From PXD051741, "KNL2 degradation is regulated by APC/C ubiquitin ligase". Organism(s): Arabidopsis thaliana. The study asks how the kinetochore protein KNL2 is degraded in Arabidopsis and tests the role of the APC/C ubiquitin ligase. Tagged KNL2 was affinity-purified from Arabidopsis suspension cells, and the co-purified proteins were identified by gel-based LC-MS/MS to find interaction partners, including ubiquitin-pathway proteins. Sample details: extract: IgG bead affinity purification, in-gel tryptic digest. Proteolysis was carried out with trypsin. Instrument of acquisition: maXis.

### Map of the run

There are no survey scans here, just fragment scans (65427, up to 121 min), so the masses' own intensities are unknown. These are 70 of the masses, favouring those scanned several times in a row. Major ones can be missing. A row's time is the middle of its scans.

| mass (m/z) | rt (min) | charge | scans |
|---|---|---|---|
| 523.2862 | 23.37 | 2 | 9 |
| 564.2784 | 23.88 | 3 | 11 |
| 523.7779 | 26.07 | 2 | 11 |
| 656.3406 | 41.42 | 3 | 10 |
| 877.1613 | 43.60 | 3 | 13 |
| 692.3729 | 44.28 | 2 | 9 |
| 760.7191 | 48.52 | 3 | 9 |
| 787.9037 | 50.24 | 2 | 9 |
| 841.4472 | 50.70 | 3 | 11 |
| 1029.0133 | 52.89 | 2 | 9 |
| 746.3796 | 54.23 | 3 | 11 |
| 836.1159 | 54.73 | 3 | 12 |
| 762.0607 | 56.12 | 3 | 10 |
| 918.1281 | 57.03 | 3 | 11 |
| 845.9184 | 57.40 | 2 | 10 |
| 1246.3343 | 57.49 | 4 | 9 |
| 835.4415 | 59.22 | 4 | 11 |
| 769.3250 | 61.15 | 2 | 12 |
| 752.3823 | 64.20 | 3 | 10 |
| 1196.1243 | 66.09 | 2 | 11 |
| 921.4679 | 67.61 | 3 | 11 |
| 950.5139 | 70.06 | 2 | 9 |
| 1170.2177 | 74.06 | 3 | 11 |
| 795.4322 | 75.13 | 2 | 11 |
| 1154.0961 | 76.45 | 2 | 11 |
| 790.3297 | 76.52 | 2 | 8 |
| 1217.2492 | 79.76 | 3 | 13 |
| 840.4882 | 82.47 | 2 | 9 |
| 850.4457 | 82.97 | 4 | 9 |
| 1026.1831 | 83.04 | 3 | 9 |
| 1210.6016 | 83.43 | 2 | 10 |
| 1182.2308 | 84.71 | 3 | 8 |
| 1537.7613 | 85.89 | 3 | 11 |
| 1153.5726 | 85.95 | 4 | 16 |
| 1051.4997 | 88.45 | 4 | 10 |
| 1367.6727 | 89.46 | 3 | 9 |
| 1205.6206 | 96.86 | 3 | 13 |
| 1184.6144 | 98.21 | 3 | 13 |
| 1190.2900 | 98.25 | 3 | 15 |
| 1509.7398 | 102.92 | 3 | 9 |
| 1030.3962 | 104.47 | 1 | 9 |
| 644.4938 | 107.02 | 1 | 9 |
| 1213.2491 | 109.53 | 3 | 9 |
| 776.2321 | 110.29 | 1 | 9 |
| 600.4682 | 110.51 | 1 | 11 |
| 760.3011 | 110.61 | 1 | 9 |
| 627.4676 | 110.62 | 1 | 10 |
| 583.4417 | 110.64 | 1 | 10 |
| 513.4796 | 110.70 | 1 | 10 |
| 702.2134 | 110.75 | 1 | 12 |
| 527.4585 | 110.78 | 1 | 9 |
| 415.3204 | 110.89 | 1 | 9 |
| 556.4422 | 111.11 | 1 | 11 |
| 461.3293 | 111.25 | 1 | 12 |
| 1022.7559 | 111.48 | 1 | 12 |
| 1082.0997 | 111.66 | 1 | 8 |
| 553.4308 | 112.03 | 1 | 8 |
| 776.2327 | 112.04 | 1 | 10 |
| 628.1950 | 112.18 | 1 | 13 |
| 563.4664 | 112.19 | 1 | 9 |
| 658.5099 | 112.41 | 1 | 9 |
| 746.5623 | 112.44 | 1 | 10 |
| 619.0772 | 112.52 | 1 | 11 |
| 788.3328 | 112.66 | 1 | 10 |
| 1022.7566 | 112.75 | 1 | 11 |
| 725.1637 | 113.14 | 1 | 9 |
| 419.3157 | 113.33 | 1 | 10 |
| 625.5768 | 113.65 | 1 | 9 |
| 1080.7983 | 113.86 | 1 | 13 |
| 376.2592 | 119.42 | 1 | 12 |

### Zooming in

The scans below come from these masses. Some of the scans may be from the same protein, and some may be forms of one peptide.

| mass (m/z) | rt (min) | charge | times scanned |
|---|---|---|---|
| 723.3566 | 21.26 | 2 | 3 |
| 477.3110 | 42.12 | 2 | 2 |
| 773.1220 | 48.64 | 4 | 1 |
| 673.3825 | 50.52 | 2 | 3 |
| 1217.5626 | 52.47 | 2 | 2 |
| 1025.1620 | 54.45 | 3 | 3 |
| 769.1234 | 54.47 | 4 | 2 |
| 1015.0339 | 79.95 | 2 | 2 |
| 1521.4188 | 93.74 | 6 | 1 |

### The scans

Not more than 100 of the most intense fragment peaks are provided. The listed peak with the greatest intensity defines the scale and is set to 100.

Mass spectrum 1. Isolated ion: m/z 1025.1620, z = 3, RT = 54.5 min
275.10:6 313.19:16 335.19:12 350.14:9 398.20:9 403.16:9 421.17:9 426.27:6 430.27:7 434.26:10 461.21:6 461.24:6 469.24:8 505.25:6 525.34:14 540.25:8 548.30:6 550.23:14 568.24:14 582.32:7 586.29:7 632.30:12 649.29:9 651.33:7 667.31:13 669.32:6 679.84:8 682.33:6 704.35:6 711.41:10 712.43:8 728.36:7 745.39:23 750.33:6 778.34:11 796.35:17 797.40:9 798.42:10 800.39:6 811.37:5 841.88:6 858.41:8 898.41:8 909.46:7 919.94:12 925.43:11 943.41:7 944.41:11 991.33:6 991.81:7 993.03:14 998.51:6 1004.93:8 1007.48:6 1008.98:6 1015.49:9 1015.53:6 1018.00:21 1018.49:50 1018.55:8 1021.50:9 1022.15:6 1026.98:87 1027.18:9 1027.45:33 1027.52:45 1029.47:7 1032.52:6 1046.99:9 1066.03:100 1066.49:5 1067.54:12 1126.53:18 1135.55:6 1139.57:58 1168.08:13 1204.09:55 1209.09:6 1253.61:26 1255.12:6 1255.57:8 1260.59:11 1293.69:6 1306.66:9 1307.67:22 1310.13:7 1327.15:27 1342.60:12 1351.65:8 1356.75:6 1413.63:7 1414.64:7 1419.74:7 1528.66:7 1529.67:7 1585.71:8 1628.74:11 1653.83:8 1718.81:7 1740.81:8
Proposed peptide: EYGAFVEFPGGQQGLLHMSELSHEPVSK 0.90
Source protein: Polyribonucleotide nucleotidyltransferase 2, mitochondrial (PNP2, Q9S7G6)
Explained peaks: 430.27 [y4] | 1066.03 [y20++] | 1139.57 [y21++] | 1204.09 [y22++] | 1253.61 [y23++] | 1327.15 [y24++] | 350.14 [b3] | 421.17 [b4] | 568.24 [b5] | 667.31 [b6] | 796.35 [b7] | 943.41 [b8] | 682.33 [y12-NH3++] | 1008.98 [y19-NH3++] | 275.10 [b2-H2O] | 403.16 [b4-H2O] | 550.23 [b5-H2O] | 649.29 [b6-H2O] | 778.34 [b7-H2O] | 540.25 [a5] | 461.21 [int. MSEL]

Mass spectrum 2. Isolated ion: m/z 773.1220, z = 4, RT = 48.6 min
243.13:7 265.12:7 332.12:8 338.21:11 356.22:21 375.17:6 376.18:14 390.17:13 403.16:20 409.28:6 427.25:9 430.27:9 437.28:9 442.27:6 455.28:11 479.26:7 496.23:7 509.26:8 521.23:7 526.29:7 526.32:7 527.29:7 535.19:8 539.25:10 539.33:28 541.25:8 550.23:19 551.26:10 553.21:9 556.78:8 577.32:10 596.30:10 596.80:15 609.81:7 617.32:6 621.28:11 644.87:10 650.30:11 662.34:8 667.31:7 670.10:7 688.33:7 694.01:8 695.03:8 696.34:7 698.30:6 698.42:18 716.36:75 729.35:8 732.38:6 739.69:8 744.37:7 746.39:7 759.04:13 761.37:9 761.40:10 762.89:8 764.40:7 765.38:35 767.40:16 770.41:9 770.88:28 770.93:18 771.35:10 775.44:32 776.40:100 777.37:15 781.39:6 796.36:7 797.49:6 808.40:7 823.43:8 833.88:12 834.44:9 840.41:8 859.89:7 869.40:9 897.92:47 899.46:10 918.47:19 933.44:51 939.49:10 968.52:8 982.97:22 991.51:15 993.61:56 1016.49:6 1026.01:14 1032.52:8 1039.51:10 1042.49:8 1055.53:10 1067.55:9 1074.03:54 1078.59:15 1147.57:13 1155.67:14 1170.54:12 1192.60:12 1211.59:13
Relative to scan 1, this peptide measures about 15.99 Da heavier. Recurring here: scan 1's b6, b7 and y4. Shifted by that mass, divided by the ion's charge: scan 1's y20++ to 1074.03, y21++ to 1147.57.
Proposed peptide: EYGAFVEFPGGQQGLLHM(+15.99)SELSHEPVSK 0.60
Source protein: Polyribonucleotide nucleotidyltransferase 2, mitochondrial (PNP2, Q9S7G6), if the peptide is right
Explained peaks: 430.27 [y4] | 556.78 [y10++] | 1074.03 [y20++] | 716.36 [y20+++] | 1147.57 [y21++] | 765.38 [y21+++] | 808.40 [y22+++] | 667.31 [b6] | 796.36 [b7] | 1016.49 [y19-H2O++] | 332.12 [b3-H2O] | 403.16 [b4-H2O] | 550.23 [b5-H2O] | 265.12 [a2]
Probably mixed in: ELLVAGADPNAVDDEGETVLHR (3+), giving 243.13 [b2] | 356.22 [b3] | 455.28 [b4] | 526.32 [b5] | 1170.54 [y10]

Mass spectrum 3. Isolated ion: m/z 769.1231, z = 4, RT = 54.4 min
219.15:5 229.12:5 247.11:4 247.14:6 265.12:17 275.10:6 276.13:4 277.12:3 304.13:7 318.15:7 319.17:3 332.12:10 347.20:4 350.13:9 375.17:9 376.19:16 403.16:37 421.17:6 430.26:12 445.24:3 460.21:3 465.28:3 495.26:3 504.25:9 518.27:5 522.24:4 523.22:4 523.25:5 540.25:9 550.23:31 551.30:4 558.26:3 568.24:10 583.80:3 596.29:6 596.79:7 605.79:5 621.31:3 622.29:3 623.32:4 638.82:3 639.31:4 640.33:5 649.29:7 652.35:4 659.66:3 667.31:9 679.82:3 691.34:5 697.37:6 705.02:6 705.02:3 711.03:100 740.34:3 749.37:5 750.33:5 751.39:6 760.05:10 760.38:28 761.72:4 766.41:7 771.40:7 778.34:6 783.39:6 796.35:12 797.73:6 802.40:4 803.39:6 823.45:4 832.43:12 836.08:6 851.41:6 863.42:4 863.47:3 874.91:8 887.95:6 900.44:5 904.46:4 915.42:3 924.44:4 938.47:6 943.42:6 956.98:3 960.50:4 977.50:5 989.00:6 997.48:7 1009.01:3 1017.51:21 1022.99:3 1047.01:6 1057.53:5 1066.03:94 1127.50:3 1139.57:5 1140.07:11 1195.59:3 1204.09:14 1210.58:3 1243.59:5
The same neutral mass as scan 1, at another charge and at about the same time. Shared peaks include scan 1's b5, b6, b7, b8, y4, y20++, y21++ and y22++.
Proposed peptide: EYGAFVEFPGGQQGLLHMSELSHEPVSK 0.90
Source protein: Polyribonucleotide nucleotidyltransferase 2, mitochondrial (PNP2, Q9S7G6)
Explained peaks: 430.26 [y4] | 783.39 [y7] | 1243.59 [y11] | 622.29 [y11++] | 832.43 [y15++] | 960.50 [y17++] | 989.00 [y18++] | 659.66 [y18+++] | 1017.51 [y19++] | 1066.03 [y20++] | 711.03 [y20+++] | 1139.57 [y21++] | 760.05 [y21+++] | 1204.09 [y22++] | 836.08 [y23+++] | 350.13 [b3] | 421.17 [b4] | 568.24 [b5] | 667.31 [b6] | 796.35 [b7] | 943.42 [b8] | 887.95 [y16-NH3++] | 1009.01 [y19-NH3++] | 1057.53 [y20-NH3++] | 1195.59 [y22-NH3++] | 275.10 [b2-H2O] | 332.12 [b3-H2O] | 403.16 [b4-H2O] | 550.23 [b5-H2O] | 649.29 [b6-H2O] | 778.34 [b7-H2O] | 265.12 [a2] | 540.25 [a5] | 639.31 [a6] | 219.15 [int. FV-CO] | 229.12 [int. VE] | 247.14 [int. FV] | 276.13 [int. GAF] | 277.12 [int. EF] | 376.19 [int. FVE] | 1140.07 [y21++ isotope]

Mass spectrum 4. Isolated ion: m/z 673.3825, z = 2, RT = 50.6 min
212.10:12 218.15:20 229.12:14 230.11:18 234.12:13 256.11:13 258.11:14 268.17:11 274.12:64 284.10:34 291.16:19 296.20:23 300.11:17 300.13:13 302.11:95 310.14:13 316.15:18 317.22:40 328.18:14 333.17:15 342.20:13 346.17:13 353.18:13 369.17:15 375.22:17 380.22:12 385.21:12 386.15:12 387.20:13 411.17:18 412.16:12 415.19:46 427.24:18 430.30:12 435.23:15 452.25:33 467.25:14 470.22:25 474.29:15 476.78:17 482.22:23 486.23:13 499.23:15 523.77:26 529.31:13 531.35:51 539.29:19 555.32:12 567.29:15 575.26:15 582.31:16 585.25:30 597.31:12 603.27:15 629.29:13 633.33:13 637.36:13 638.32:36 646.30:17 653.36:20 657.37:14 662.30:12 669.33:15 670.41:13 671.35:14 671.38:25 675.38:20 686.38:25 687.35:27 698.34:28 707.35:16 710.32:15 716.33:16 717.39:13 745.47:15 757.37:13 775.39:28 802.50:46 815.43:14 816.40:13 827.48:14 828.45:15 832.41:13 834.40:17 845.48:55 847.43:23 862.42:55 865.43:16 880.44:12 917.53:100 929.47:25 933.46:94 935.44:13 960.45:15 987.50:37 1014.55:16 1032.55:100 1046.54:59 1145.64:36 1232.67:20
Proposed peptide: LSIDN(+0.98)GTLTIVAK 0.99
Source protein: Polyribonucleotide nucleotidyltransferase 2, mitochondrial (PNP2, Q9S7G6)
Explained peaks: 218.15 [y2] | 317.22 [y3] | 430.30 [y4] | 531.35 [y5] | 745.47 [y7] | 802.50 [y8] | 917.53 [y9] | 1032.55 [y10] | 1145.64 [y11] | 1232.67 [y12] | 1014.55 [y10-H2O] | 296.20 [b3-H2O] | 316.15 [int. SID]

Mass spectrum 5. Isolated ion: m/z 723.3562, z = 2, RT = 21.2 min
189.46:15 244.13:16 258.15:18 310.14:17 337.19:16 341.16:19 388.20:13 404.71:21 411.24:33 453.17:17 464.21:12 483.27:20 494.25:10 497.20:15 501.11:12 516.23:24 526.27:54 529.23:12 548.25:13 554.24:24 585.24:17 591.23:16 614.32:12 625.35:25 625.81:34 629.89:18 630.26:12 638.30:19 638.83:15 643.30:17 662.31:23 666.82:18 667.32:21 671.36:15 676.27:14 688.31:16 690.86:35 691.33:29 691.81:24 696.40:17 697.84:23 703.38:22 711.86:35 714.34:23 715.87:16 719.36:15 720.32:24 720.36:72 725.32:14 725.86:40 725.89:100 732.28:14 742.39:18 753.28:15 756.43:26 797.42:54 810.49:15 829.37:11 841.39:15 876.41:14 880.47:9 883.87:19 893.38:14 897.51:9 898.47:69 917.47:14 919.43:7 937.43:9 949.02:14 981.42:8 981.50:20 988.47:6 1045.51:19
Proposed peptide: IGTEM(+15.99)TATVDHVR 0.99
Source protein: Polyribonucleotide nucleotidyltransferase 2, mitochondrial (PNP2, Q9S7G6)
Explained peaks: 411.24 [y3] | 526.27 [y4] | 625.35 [y5] | 797.42 [y7] | 898.47 [y8] | 1045.51 [y9] | 638.30 [y11++] | 666.82 [y12++] | 720.32 [b7] | 880.47 [y8-H2O] | 981.50 [y9-CH4SO] | 714.34 [prec-H2O++] | 667.32 [y12++ isotope]

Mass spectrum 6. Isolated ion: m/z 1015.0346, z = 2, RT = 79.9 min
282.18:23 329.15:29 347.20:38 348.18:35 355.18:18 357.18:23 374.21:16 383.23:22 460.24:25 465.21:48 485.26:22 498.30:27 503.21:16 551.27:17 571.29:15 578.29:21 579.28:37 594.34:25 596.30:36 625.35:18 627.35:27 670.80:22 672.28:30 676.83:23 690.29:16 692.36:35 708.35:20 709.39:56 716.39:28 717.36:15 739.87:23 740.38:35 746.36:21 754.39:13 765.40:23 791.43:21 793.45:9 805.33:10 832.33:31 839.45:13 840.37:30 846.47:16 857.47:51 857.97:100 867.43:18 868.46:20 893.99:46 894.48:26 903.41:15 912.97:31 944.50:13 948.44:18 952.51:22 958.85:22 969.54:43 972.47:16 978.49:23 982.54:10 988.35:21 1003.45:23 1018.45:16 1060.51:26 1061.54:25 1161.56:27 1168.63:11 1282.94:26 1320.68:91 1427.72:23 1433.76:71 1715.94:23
Proposed peptide: ENAPAIIFIDEVDAIATAR 0.90
Source protein: 26S proteasome regulatory subunit 6B homolog (RPT3, Q9SEI4)
Explained peaks: 347.20 [y3] | 1320.68 [y12] | 1433.76 [y13] | 857.97 [y16++] | 596.30 [b6] | 709.39 [b7] | 969.54 [b9] | 465.21 [b5-H2O] | 578.29 [b6-H2O] | 579.28 [b6-NH3] | 692.36 [b7-NH3] | 952.51 [b9-NH3]

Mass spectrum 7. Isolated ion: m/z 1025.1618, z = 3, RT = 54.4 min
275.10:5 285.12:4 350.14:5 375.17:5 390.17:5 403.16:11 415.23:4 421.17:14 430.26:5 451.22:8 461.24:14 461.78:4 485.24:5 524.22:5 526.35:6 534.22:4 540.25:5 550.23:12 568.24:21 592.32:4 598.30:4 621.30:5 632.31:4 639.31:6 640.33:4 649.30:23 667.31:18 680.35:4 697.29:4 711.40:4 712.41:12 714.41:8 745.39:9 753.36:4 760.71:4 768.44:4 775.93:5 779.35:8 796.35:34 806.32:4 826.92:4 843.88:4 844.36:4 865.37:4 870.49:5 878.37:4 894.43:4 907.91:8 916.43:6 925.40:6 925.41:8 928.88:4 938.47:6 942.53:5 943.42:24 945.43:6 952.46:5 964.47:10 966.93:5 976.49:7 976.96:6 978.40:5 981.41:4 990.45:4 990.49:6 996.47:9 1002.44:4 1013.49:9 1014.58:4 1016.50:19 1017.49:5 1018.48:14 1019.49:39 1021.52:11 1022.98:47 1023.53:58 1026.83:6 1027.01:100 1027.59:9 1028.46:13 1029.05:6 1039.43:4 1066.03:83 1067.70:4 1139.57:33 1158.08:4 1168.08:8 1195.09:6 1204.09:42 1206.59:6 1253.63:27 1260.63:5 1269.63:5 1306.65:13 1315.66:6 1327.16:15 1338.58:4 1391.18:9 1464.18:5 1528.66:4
The same neutral mass as scan 3, in a different charge state and at about the same time. Shared peaks include scan 3's b5, b6, b7, b8, y4, y20++, y21++ and y22++.
Proposed peptide: EYGAFVEFPGGQQGLLHMSELSHEPVSK 0.90
Source protein: Polyribonucleotide nucleotidyltransferase 2, mitochondrial (PNP2, Q9S7G6)
Explained peaks: 430.26 [y4] | 1066.03 [y20++] | 1139.57 [y21++] | 1204.09 [y22++] | 1253.63 [y23++] | 1327.16 [y24++] | 1391.18 [y26++] | 350.14 [b3] | 421.17 [b4] | 568.24 [b5] | 667.31 [b6] | 796.35 [b7] | 943.42 [b8] | 1464.18 [b27++] | 1195.09 [y22-H2O++] | 275.10 [b2-H2O] | 403.16 [b4-H2O] | 550.23 [b5-H2O] | 649.30 [b6-H2O] | 925.41 [b8-H2O] | 540.25 [a5] | 639.31 [a6] | 1019.49 [prec-NH3+++]

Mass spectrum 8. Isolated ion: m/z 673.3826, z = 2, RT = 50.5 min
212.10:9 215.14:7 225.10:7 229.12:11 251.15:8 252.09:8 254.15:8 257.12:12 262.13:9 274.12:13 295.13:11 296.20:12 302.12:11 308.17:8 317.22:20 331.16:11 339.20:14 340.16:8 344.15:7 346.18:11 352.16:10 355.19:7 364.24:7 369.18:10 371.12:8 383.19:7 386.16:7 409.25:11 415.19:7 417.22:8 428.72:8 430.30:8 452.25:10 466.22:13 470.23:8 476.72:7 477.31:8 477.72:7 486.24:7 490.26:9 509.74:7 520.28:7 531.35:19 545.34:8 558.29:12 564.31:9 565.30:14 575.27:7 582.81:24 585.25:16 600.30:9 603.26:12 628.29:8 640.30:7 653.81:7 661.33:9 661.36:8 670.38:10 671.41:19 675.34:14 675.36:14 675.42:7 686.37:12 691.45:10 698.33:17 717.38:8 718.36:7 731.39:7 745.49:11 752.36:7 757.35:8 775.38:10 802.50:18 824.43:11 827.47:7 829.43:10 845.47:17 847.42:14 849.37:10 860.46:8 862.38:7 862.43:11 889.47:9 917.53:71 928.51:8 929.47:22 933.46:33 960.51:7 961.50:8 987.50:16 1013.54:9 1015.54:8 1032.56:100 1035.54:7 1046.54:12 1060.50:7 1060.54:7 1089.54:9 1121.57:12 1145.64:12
The same precursor as scan 4 and at about the same time. Shared peaks include that scan's y3, y4, y5, y7, y8, y9, y10 and y11.
Proposed peptide: LSIDN(+0.98)GTLTIVAK 0.99
Source protein: Polyribonucleotide nucleotidyltransferase 2, mitochondrial (PNP2, Q9S7G6)
Explained peaks: 317.22 [y3] | 430.30 [y4] | 531.35 [y5] | 745.49 [y7] | 802.50 [y8] | 917.53 [y9] | 1032.56 [y10] | 1145.64 [y11] | 364.24 [y7-H2O++] | 296.20 [b3-H2O]

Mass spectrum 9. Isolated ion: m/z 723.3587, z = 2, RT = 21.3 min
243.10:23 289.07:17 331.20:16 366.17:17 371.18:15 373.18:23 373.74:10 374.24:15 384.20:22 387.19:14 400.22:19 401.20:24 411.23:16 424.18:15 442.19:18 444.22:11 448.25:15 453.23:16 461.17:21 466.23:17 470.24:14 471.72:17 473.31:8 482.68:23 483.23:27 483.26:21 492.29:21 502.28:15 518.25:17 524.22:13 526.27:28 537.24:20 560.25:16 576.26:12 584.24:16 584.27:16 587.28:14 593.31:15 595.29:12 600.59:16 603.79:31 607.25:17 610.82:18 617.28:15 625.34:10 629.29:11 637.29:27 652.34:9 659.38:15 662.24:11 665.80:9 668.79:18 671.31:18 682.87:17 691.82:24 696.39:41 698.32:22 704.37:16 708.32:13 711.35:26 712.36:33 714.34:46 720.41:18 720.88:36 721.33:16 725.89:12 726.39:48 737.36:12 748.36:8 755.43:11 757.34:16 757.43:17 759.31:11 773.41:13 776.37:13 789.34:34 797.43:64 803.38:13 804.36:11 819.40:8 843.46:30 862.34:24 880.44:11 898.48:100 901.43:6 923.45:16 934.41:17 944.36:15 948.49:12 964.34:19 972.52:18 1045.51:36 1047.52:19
Same precursor as scan 5 and at about the same time. Recurring here: scan 5's y4, y5, y7, y8 and y9.
Proposed peptide: IGTEM(+15.99)TATVDHVR 0.99
Source protein: Polyribonucleotide nucleotidyltransferase 2, mitochondrial (PNP2, Q9S7G6)
Explained peaks: 526.27 [y4] | 625.34 [y5] | 726.39 [y6] | 797.43 [y7] | 898.48 [y8] | 1045.51 [y9] | 401.20 [b4]

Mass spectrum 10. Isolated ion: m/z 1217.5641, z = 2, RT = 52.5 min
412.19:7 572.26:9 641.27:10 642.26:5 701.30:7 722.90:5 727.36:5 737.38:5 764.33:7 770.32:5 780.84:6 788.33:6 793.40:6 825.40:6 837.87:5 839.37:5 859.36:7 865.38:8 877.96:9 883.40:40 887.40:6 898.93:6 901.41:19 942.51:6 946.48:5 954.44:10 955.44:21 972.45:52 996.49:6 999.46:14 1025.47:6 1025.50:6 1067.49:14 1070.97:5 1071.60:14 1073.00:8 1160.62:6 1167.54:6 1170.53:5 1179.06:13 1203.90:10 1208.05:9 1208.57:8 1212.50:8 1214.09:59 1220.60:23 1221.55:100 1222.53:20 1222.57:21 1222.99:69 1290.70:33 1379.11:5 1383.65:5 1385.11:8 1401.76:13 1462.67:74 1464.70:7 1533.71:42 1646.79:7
Proposed peptide: EEEALESIAPEETSAEC(+57.02)GEILK 0.60
Source protein: Polyribonucleotide nucleotidyltransferase 2, mitochondrial (PNP2, Q9S7G6), if the peptide is right
Explained peaks: 1462.67 [y13] | 1533.71 [y14] | 1646.79 [y15] | 572.26 [b5] | 701.30 [b6] | 788.33 [b7] | 901.41 [b8] | 972.45 [b9] | 770.32 [b7-H2O] | 883.40 [b8-H2O] | 954.44 [b9-H2O] | 1208.57 [prec-H2O++]

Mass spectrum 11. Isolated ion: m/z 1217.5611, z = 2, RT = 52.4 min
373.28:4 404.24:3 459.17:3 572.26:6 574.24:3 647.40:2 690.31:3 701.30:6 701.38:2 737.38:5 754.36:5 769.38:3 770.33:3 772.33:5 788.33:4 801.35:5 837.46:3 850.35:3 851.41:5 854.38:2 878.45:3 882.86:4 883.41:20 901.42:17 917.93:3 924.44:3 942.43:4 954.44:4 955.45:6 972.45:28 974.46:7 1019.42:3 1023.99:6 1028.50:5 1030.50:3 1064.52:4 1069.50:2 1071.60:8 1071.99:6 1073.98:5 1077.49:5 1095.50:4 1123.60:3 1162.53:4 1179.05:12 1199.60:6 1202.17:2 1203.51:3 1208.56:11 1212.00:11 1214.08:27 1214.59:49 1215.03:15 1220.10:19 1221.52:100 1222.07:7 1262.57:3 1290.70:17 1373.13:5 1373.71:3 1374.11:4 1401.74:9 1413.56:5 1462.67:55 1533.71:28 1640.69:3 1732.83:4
Proposed peptide: EEEALESIAPEETSAEC(+57.02)GEILK 0.90
Source protein: Polyribonucleotide nucleotidyltransferase 2, mitochondrial (PNP2, Q9S7G6)
Explained peaks: 373.28 [y3] | 1462.67 [y13] | 1533.71 [y14] | 1023.99 [y19++] | 459.17 [b4] | 572.26 [b5] | 701.30 [b6] | 788.33 [b7] | 901.42 [b8] | 972.45 [b9] | 1069.50 [b10] | 883.41 [b8-H2O] | 954.44 [b9-H2O] | 1208.56 [prec-H2O++]

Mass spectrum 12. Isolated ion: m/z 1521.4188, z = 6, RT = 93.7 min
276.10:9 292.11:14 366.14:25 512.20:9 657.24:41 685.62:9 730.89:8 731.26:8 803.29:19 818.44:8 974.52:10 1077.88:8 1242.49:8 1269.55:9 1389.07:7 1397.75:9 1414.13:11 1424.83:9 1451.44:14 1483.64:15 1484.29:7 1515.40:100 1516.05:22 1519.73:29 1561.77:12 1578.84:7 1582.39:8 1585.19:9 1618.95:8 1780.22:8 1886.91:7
Proposed peptide: no confident match

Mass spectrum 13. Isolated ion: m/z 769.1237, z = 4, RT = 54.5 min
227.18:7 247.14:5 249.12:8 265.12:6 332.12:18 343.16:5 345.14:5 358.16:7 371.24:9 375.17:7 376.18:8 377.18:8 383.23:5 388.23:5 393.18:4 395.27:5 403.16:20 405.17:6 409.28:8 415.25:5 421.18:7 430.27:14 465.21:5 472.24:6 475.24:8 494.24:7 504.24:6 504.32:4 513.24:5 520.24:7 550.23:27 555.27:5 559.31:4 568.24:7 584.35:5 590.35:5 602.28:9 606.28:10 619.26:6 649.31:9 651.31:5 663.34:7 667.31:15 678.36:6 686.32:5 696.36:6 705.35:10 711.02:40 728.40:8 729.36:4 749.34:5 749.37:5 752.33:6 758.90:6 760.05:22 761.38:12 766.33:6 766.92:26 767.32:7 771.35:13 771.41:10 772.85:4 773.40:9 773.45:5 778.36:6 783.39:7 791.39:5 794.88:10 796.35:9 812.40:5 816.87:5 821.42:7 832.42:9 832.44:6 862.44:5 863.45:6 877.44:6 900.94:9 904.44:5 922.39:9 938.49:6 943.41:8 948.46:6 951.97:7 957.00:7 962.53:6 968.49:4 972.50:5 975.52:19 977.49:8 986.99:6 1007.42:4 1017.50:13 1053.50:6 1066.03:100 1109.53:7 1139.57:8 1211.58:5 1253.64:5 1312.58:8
Same neutral mass as scan 1, in a different charge state and at about the same time. The peaks in common include scan 1's b4, b5, b6, b7, b8, y4, y20++ and y21++.
Proposed peptide: EYGAFVEFPGGQQGLLHMSELSHEPVSK 0.90
Source protein: Polyribonucleotide nucleotidyltransferase 2, mitochondrial (PNP2, Q9S7G6)
Explained peaks: 430.27 [y4] | 559.31 [y5] | 696.36 [y6] | 783.39 [y7] | 832.42 [y15++] | 1017.50 [y19++] | 1066.03 [y20++] | 711.02 [y20+++] | 1139.57 [y21++] | 760.05 [y21+++] | 1253.64 [y23++] | 421.18 [b4] | 568.24 [b5] | 667.31 [b6] | 796.35 [b7] | 943.41 [b8] | 678.36 [y6-H2O] | 951.97 [y17-NH3++] | 332.12 [b3-H2O] | 403.16 [b4-H2O] | 550.23 [b5-H2O] | 649.31 [b6-H2O] | 265.12 [a2] | 393.18 [a4] | 227.18 [int. LL] | 247.14 [int. FV] | 376.18 [int. FVE]

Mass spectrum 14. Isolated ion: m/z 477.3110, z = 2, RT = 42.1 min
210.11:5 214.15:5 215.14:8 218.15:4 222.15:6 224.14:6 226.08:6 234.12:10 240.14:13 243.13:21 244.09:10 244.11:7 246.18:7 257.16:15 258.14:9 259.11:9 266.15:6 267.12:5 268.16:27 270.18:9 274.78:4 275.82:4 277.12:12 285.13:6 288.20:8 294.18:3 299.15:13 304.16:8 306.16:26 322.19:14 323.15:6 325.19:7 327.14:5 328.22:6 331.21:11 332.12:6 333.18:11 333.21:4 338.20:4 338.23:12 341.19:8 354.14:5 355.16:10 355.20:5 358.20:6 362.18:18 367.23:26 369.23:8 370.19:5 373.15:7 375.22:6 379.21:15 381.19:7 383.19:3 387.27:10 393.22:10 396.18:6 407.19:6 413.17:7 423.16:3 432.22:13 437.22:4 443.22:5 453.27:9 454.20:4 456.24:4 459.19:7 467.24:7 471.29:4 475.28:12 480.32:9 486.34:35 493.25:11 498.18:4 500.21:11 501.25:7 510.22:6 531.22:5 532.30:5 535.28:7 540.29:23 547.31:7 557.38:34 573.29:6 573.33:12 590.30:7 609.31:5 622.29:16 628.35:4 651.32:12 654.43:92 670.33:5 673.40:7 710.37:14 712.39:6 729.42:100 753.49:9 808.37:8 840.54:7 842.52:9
Proposed peptide: LSVPAVVIR 0.99
Source protein: Polyribonucleotide nucleotidyltransferase 2, mitochondrial (PNP2, Q9S7G6)
Explained peaks: 288.20 [y2] | 387.27 [y3] | 486.34 [y4] | 557.38 [y5] | 654.43 [y6] | 753.49 [y7] | 840.54 [y8]

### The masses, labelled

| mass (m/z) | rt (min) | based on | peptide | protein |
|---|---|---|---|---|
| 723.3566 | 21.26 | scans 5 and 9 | IGTEM(+15.99)TATVDHVR | PNP2 |
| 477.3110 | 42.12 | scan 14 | LSVPAVVIR | PNP2 |
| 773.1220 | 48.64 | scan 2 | EYGAFVEFPGGQQGLLHM(+15.99)SELSHEPVSK (uncertain) | PNP2, if the peptide is right |
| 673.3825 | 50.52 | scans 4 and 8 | LSIDN(+0.98)GTLTIVAK | PNP2 |
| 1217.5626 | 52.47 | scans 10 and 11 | EEEALESIAPEETSAEC(+57.02)GEILK | PNP2 |
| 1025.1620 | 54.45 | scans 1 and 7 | EYGAFVEFPGGQQGLLHMSELSHEPVSK | PNP2 |
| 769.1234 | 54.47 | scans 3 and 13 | EYGAFVEFPGGQQGLLHMSELSHEPVSK | PNP2 |
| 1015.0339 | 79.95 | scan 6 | ENAPAIIFIDEVDAIATAR | RPT3 |
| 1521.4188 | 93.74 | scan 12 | unlabelled | - |

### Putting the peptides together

- Scans 1, 3, 4, 5, 7, 8, 9, 11, 13 and 14: 5 peptides of Polyribonucleotide nucleotidyltransferase 2, mitochondrial (PNP2, Q9S7G6). These scans cover residues 643-655, 690-717, 798-806, 851-872 and 924-936 of its 991 residues. Scans 2 and 10 may belong here too.